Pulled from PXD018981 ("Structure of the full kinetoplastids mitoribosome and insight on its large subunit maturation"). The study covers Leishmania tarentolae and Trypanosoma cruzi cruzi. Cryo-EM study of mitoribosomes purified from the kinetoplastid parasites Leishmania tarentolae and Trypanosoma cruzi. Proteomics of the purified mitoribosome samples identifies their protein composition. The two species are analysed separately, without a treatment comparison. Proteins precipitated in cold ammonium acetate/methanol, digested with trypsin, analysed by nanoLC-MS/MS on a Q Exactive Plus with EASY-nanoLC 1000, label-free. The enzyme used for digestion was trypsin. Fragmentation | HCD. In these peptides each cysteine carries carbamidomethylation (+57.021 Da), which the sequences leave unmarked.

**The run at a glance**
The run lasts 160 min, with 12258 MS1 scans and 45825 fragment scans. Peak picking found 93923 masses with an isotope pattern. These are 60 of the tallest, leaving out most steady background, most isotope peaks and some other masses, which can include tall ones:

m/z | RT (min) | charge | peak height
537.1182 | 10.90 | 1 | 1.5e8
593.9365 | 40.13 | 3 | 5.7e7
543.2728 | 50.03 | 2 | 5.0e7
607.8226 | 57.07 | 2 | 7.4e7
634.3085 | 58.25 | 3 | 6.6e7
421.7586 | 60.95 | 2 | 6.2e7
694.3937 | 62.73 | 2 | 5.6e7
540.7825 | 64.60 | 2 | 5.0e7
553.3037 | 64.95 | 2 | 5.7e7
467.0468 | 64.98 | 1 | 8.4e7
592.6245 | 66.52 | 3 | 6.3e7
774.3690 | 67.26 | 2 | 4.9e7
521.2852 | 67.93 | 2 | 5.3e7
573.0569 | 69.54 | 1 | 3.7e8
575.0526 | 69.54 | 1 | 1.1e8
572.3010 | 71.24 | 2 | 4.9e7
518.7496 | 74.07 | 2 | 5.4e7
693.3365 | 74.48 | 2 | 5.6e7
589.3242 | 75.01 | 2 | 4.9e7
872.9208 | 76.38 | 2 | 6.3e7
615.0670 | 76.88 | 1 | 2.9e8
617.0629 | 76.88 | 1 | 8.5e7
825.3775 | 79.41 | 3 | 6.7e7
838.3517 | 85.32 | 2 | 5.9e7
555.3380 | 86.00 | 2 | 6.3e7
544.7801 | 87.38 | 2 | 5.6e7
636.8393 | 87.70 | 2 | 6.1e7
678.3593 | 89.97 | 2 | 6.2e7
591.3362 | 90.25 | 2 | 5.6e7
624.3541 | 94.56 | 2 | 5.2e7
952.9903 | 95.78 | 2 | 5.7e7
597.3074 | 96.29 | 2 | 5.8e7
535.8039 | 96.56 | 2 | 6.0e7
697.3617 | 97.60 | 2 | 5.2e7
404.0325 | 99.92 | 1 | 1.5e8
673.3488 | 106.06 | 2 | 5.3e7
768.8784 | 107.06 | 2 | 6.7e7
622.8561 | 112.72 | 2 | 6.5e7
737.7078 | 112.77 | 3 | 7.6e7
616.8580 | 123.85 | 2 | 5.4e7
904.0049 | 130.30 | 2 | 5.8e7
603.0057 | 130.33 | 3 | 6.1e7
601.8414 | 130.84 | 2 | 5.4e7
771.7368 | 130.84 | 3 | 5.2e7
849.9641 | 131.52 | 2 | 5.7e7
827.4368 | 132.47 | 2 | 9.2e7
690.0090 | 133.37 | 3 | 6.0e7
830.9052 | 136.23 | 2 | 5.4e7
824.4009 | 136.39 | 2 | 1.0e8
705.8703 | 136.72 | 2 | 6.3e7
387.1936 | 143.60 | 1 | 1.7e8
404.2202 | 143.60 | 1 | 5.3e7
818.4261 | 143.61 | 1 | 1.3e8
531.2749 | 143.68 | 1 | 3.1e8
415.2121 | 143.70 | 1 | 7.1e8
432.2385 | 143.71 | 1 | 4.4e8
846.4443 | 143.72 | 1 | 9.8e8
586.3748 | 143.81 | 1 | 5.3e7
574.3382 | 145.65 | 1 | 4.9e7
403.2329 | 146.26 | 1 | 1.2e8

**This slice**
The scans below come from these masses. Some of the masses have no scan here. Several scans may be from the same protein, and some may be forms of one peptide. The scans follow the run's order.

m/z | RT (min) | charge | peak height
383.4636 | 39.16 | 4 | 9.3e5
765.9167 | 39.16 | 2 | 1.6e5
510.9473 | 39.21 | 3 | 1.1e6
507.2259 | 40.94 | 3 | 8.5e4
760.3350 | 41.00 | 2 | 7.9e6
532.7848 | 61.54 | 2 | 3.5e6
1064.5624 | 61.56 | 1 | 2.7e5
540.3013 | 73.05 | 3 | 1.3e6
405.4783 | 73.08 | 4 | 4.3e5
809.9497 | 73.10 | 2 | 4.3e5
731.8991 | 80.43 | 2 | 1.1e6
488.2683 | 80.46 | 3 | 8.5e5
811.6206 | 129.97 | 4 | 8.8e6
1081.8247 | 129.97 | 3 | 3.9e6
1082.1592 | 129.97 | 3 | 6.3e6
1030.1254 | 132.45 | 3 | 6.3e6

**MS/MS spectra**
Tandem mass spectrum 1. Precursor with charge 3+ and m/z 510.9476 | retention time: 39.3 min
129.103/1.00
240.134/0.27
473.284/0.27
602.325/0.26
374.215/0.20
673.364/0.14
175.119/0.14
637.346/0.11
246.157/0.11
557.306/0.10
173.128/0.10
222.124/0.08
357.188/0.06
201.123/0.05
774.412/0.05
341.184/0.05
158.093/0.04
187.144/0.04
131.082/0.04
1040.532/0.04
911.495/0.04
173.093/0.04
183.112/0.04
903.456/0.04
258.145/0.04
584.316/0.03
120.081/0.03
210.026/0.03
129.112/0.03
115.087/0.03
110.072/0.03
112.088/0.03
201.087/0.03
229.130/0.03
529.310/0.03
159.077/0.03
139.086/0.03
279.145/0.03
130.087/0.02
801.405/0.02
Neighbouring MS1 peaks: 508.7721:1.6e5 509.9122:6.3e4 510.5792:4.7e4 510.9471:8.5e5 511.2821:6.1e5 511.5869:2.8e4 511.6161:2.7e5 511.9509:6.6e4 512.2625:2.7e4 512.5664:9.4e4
Annotation: 112.09 = immonium R-17, 129.11 = immonium R, 158.09 = y1-17, 173.09 = int(TA), 175.12 = y1, 201.09 = int(AE), 229.13 = y2-17, 240.13 = b2-18, 246.16 = y2, 258.15 = b2, 341.18 = b3-18, 357.19 = y3-17, 374.22 = y3, 473.28 = y4, 584.32 = y5-18, 602.33 = y5, 637.35 = y11^2, 673.36 = y6, 774.41 = y7, 903.46 = y8, 911.50 = b8-18, 1040.53 = b9-18
Candidates:
- EKTLRETAEVQAR (99%)

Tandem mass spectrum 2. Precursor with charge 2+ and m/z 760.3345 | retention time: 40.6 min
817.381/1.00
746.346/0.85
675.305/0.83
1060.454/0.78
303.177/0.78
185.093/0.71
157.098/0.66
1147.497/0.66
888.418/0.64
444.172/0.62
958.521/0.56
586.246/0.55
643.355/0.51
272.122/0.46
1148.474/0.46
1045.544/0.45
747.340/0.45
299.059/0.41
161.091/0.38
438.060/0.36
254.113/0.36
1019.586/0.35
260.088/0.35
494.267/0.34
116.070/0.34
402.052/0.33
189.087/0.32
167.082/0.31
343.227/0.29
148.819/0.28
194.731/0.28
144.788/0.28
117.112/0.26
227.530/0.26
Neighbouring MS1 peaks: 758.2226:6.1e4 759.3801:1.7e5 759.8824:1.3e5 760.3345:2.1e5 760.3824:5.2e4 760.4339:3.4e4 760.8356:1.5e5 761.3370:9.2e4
Annotation: 161.09 = a2, 189.09 = b2, 254.11 = int(SPS-18), 260.09 = int(SGD), 272.12 = int(SPS), 303.18 = y3, 444.17 = int(PSSGD), 675.31 = y7, 746.35 = y8, 817.38 = y9, 888.42 = y10, 1060.45 = y12, 1147.50 = y13
Candidates:
- TSPSSGDAAAAADDGAR (99%)

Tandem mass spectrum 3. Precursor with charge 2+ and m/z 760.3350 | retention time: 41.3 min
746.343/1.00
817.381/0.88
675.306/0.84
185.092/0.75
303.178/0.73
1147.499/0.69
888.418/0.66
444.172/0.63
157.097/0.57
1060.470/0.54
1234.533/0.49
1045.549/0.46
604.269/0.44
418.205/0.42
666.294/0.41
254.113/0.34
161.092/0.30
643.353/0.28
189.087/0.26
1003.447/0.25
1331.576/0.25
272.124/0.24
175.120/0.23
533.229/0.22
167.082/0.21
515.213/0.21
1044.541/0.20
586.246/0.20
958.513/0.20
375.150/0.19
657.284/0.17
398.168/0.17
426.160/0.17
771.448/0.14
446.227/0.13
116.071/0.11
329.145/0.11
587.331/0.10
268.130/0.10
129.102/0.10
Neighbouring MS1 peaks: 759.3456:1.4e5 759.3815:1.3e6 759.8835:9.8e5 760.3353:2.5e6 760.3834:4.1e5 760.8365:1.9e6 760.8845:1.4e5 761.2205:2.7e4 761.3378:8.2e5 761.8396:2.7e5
Same precursor as scan 2. Recurring here: that scan's b2, y3, y7, y8, y9, y10, y12 and y13.
Annotation: 157.10 = int(SP-28), 161.09 = a2, 167.08 = int(SP-18), 175.12 = y1, 185.09 = int(SP), 189.09 = b2, 254.11 = int(SPS-18), 268.13 = b3-18, 272.12 = int(SPS), 303.18 = y3, 329.15 = int(PSSG), 418.21 = y4, 444.17 = int(PSSGD), 515.21 = int(PSSGDA), 533.23 = y5, 604.27 = y6, 666.29 = y15^2, 675.31 = y7, 746.34 = y8, 817.38 = y9, 888.42 = y10, 1003.45 = y11, 1060.47 = y12, 1147.50 = y13, 1234.53 = y14, 1331.58 = y15
Candidates:
- TSPSSGDAAAAADDGAR (99%)
Probable co-eluting peptide: TTDGVSGEKGPLNSR, 2+, precursor 759.38. Ions: 375.15 = b4, 643.35 = y6, 771.45 = y7, 1044.54 = y10

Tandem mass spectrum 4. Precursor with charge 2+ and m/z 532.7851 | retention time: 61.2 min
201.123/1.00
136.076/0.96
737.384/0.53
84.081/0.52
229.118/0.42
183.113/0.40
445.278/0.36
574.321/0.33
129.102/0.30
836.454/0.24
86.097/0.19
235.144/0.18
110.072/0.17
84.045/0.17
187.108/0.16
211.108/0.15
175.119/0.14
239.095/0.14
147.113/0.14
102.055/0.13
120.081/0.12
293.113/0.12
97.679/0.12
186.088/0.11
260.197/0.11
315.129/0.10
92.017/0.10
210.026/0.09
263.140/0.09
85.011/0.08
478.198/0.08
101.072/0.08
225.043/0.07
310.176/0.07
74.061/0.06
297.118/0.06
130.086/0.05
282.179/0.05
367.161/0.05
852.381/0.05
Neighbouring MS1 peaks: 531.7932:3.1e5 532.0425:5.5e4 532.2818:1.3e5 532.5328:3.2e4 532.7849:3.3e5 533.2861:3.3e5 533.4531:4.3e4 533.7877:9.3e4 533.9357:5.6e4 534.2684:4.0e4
Annotation: 84.05 = immonium E-18, 84.08 = immonium K-17, 86.10 = immonium L/I, 101.07 = immonium Q, 102.06 = a1, 129.10 = y1-18, 130.09 = y1-17, 136.08 = immonium Y, 147.11 = y1, 186.09 = int(GQ), 201.12 = a2, 211.11 = b2-18, 229.12 = b2, 235.14 = int(VY-28), 260.20 = y2, 263.14 = int(VY), 293.11 = int(YE), 297.12 = int(EGQ-18), 310.18 = b3-18, 315.13 = int(EGQ), 445.28 = y4, 574.32 = y5, 737.38 = y6, 836.45 = y7
Candidates:
- EVVYEGQLK (99%)

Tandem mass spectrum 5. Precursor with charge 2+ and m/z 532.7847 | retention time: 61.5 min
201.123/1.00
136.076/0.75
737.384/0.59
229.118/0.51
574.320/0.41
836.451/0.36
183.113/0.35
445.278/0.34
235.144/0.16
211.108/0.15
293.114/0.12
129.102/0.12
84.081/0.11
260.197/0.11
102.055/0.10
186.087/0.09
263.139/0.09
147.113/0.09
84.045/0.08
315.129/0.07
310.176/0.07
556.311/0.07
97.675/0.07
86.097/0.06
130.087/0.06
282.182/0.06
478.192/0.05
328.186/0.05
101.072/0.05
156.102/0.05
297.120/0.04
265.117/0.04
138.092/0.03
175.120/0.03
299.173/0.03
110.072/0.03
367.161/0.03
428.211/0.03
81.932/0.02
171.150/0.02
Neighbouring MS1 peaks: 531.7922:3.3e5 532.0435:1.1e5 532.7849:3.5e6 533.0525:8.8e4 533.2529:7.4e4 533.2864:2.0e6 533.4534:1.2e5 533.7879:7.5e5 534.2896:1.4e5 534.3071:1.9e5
Same precursor as scan 4 and at about the same time. Recurring here: that scan's b2, y1, y2, y4, y5, y6 and y7.
Annotation: 84.05 = immonium E-18, 84.08 = immonium K-17, 86.10 = immonium L/I, 101.07 = immonium Q, 102.06 = a1, 129.10 = y1-18, 130.09 = y1-17, 136.08 = immonium Y, 147.11 = y1, 186.09 = int(GQ), 201.12 = a2, 211.11 = b2-18, 229.12 = b2, 235.14 = int(VY-28), 260.20 = y2, 263.14 = int(VY), 265.12 = int(YE-28), 293.11 = int(YE), 297.12 = int(EGQ-18), 299.17 = int(GQL), 310.18 = b3-18, 315.13 = int(EGQ), 328.19 = b3, 428.21 = int(EGQL), 445.28 = y4, 478.19 = int(YEGQ), 556.31 = y5-18, 574.32 = y5, 737.38 = y6, 836.45 = y7
Candidates:
- EVVYEGQLK (99%)

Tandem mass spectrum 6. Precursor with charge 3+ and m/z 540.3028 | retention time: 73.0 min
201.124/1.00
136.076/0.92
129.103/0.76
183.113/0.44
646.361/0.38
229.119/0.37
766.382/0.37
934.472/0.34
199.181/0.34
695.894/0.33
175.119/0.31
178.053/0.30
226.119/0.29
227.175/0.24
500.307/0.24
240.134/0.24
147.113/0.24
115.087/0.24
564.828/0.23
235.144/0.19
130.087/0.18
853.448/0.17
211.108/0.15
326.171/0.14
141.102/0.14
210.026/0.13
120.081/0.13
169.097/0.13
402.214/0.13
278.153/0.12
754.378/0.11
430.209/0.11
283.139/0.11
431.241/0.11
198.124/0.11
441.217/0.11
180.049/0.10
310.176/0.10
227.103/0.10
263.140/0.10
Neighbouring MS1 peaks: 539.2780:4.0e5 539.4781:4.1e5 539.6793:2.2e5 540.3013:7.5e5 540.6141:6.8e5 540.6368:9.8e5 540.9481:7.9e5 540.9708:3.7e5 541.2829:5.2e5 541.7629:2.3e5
Annotation: 136.08 = immonium Y, 175.12 = y1, 201.12 = a2, 211.11 = b2-18, 229.12 = b2, 310.18 = b3-18, 431.24 = y10^3, 500.31 = y8^2, 564.83 = y9^2, 646.36 = y10^2, 695.89 = y11^2
Candidates:
- EVVYEGQLKELRR (90%)

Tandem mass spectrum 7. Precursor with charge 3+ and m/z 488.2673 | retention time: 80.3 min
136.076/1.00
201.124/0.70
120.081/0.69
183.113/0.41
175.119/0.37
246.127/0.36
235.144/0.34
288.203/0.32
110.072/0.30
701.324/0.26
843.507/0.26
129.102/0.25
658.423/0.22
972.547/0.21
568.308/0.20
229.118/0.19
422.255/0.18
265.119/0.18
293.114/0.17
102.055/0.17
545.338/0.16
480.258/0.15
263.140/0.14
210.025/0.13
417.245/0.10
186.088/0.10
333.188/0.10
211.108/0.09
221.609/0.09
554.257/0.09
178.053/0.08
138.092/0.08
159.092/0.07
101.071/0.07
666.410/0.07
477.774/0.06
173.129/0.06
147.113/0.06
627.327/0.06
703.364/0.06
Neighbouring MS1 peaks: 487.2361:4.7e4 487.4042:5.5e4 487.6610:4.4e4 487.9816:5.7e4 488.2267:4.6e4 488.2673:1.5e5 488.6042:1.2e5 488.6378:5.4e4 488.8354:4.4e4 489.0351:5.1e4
Against scan 6, this peptide measures about 156.11 Da lighter. Shared peaks include that scan's b2 and y1. Moved by the same mass, divided by the ion's charge: scan 6's y8^2 to 422.26 (y7^2 here), y10^2 to 568.31 (y9^2 here).
Annotation: 101.07 = immonium Q, 102.06 = a1, 136.08 = immonium Y, 175.12 = y1, 186.09 = int(GQ), 201.12 = a2, 211.11 = b2-18, 229.12 = b2, 235.14 = int(VY-28), 263.14 = int(VY), 265.12 = int(YE-28), 288.20 = y2, 293.11 = int(YE), 417.25 = y3, 422.26 = y7^2, 477.77 = y8-18^2, 545.34 = y4, 568.31 = y9^2, 658.42 = y5, 843.51 = y7, 972.55 = y8
Candidates:
- EVVYEGQLKELR (99%)

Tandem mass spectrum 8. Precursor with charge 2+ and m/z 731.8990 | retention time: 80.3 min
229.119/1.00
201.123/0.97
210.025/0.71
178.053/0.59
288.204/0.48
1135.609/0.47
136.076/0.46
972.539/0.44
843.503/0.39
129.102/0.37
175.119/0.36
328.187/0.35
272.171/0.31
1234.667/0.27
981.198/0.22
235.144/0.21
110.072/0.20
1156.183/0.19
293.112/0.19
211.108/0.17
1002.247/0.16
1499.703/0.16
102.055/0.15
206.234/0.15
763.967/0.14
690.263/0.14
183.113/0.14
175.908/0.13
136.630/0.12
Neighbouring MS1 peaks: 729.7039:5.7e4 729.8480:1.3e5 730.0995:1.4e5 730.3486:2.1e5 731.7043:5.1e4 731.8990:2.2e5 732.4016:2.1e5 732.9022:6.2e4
Same neutral mass as scan 7, at another charge and at about the same time. The peaks in common include that scan's b2, y1, y2, y7 and y8.
Annotation: 102.06 = a1, 136.08 = immonium Y, 175.12 = y1, 201.12 = a2, 211.11 = b2-18, 229.12 = b2, 288.20 = y2, 293.11 = int(YE), 328.19 = b3, 843.50 = y7, 972.54 = y8, 1135.61 = y9, 1234.67 = y10
Candidates:
- EVVYEGQLKELR (99%)

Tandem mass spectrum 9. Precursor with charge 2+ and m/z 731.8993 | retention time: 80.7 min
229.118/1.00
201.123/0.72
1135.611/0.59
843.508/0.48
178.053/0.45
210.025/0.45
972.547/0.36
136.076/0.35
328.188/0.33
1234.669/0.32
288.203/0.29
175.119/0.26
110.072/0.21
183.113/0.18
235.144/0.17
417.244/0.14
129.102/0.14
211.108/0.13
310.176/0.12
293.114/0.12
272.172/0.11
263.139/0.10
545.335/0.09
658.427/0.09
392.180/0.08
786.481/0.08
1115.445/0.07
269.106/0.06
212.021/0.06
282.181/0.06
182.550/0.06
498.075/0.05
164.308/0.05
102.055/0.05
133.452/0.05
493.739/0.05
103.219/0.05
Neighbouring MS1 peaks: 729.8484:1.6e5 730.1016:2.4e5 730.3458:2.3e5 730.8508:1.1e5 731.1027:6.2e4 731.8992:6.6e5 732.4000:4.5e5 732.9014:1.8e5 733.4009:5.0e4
The same precursor as scan 8 and at about the same time. The peaks in common include scan 8's b2, b3, y1, y2, y7, y8, y9 and y10.
Annotation: 102.06 = a1, 136.08 = immonium Y, 175.12 = y1, 201.12 = a2, 211.11 = b2-18, 229.12 = b2, 235.14 = int(VY-28), 263.14 = int(VY), 288.20 = y2, 293.11 = int(YE), 310.18 = b3-18, 328.19 = b3, 392.18 = int(VYE), 417.24 = y3, 545.34 = y4, 658.43 = y5, 786.48 = y6, 843.51 = y7, 972.55 = y8, 1135.61 = y9, 1234.67 = y10
Candidates:
- EVVYEGQLKELR (99%)

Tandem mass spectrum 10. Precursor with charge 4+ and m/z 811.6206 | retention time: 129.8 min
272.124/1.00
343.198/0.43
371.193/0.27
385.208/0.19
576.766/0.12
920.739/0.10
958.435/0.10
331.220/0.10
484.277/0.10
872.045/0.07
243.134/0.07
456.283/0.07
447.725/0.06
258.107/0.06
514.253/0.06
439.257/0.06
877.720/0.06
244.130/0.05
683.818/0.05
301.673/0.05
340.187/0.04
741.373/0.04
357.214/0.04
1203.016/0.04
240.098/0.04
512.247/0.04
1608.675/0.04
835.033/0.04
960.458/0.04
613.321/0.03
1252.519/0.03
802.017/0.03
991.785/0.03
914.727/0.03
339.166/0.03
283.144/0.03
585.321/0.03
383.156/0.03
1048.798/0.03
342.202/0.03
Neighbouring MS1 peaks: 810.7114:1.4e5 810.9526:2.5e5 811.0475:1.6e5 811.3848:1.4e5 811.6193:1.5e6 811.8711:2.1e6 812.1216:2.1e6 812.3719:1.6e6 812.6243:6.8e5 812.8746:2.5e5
Annotation: 240.10 = int(EQ-18), 243.13 = int(LE), 244.13 = a3, 258.11 = int(EQ), 272.12 = b3, 301.67 = y5^2, 331.22 = y2, 342.20 = int(VLE), 343.20 = a4, 371.19 = b4, 385.21 = int(GDVL), 447.73 = y7^2, 456.28 = a5, 484.28 = b5, 512.25 = y8^2, 576.77 = y9^2, 585.32 = y5-17, 613.32 = b6, 683.82 = y11^2, 741.37 = b7, 802.02 = y19^3, 835.03 = y20^3, 877.72 = y21^3, 920.74 = y22^3, 958.44 = y23^3, 1048.80 = y26^3
Candidates:
- VGDVLEQVEEYEESRDVDEEYEAAERR (99%)

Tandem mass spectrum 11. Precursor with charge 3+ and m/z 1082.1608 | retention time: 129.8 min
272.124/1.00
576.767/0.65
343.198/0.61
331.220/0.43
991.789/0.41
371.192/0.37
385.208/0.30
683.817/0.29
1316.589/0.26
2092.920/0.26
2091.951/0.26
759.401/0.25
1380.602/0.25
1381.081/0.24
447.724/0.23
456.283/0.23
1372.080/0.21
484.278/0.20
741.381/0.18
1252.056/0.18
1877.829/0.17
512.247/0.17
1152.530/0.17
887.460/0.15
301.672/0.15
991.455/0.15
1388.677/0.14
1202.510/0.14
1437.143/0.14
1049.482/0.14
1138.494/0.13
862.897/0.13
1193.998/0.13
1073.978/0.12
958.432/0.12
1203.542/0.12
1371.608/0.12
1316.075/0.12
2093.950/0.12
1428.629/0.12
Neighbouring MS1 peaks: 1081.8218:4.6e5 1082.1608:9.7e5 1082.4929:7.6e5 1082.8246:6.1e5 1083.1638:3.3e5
Annotation: 272.12 = b3, 301.67 = y5^2, 331.22 = y2, 343.20 = a4, 371.19 = b4, 385.21 = int(GDVL), 447.72 = y7^2, 456.28 = a5, 484.28 = b5, 512.25 = y8^2, 576.77 = y9^2, 683.82 = y11^2, 741.38 = b7, 862.90 = y14^2, 991.46 = y24^3, 991.79 = y24^3 isotope, 1152.53 = y9, 1194.00 = y19-17^2, 1202.51 = y19^2, 1252.06 = y20^2, 1316.08 = y21^2, 1372.08 = y22-17^2, 1380.60 = y22^2, 1428.63 = y23-17^2, 1437.14 = y23^2, 1877.83 = b16, 2091.95 = b18
Candidates:
- VGDVLEQVEEYEESRDVDEEYEAAERR with an M+1 precursor (99%)

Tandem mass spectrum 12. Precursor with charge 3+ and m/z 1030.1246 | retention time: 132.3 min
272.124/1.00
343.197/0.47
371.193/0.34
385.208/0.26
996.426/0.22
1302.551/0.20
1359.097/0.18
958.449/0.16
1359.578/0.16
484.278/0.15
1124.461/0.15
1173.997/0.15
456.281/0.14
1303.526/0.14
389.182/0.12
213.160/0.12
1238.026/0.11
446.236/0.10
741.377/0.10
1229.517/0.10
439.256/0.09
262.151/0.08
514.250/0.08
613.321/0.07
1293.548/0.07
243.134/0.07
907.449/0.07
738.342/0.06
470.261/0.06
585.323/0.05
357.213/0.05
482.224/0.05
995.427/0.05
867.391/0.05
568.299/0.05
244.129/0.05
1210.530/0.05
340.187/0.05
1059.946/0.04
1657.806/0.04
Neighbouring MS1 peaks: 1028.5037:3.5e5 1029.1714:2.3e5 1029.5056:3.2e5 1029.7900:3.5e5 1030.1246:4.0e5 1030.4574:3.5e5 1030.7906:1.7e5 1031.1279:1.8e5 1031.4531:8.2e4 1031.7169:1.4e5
Annotation: 213.16 = int(VL), 243.13 = int(LE), 244.13 = a3, 272.12 = b3, 343.20 = a4, 371.19 = b4, 385.21 = int(GDVL), 446.24 = y4, 456.28 = a5, 470.26 = int(VLEQ), 484.28 = b5, 585.32 = a6, 613.32 = b6, 738.34 = y6, 741.38 = b7, 867.39 = y7, 995.43 = y16^2, 996.43 = y8, 1059.95 = y17^2, 1124.46 = y18^2, 1174.00 = y19^2, 1210.53 = y10, 1229.52 = y20-17^2, 1238.03 = y20^2, 1293.55 = y21-18^2, 1302.55 = y21^2, 1359.10 = y22^2
Candidates:
- VGDVLEQVEEYEESRDVDEEYEAAER with an M+1 precursor (99%)

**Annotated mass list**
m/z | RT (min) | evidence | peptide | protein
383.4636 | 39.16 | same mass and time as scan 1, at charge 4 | EKTLRETAEVQAR | Translation initiation factor IF-2, chloroplastic (A0A640KHR1)
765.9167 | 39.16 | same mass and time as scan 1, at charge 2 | EKTLRETAEVQAR | Translation initiation factor IF-2, chloroplastic (A0A640KHR1)
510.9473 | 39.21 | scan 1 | EKTLRETAEVQAR | Translation initiation factor IF-2, chloroplastic (A0A640KHR1)
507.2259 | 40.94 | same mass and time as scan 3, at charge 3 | TSPSSGDAAAAADDGAR | Translation initiation factor IF-2, chloroplastic (A0A640KHR1)
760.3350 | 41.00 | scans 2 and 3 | TSPSSGDAAAAADDGAR | Translation initiation factor IF-2, chloroplastic (A0A640KHR1)
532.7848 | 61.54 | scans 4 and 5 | EVVYEGQLK | Translation initiation factor IF-2, chloroplastic (A0A640KHR1)
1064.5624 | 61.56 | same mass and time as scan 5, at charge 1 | EVVYEGQLK | Translation initiation factor IF-2, chloroplastic (A0A640KHR1)
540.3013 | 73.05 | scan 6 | EVVYEGQLKELRR | Translation initiation factor IF-2, chloroplastic (A0A640KHR1)
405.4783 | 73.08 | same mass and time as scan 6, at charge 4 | EVVYEGQLKELRR | Translation initiation factor IF-2, chloroplastic (A0A640KHR1)
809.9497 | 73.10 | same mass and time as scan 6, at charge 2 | EVVYEGQLKELRR | Translation initiation factor IF-2, chloroplastic (A0A640KHR1)
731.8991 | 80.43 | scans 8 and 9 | EVVYEGQLKELR | Translation initiation factor IF-2, chloroplastic (A0A640KHR1)
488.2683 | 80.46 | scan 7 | EVVYEGQLKELR | Translation initiation factor IF-2, chloroplastic (A0A640KHR1)
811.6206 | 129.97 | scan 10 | VGDVLEQVEEYEESRDVDEEYEAAERR | Translation initiation factor IF-2, chloroplastic (A0A640KHR1)
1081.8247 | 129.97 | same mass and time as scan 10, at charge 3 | VGDVLEQVEEYEESRDVDEEYEAAERR | Translation initiation factor IF-2, chloroplastic (A0A640KHR1)
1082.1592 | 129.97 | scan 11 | VGDVLEQVEEYEESRDVDEEYEAAERR with an M+1 precursor | Translation initiation factor IF-2, chloroplastic (A0A640KHR1)
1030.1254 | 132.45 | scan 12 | VGDVLEQVEEYEESRDVDEEYEAAER with an M+1 precursor | Translation initiation factor IF-2, chloroplastic (A0A640KHR1)

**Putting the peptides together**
- Scans 1, 2, 3, 4, 5, 6, 7, 8, 9, 10, 11 and 12: 7 peptides of Translation initiation factor IF-2, chloroplastic (LtaPh_2211900, A0A640KHR1). These scans cover residues 723-752 and 778-817 of its 844 residues.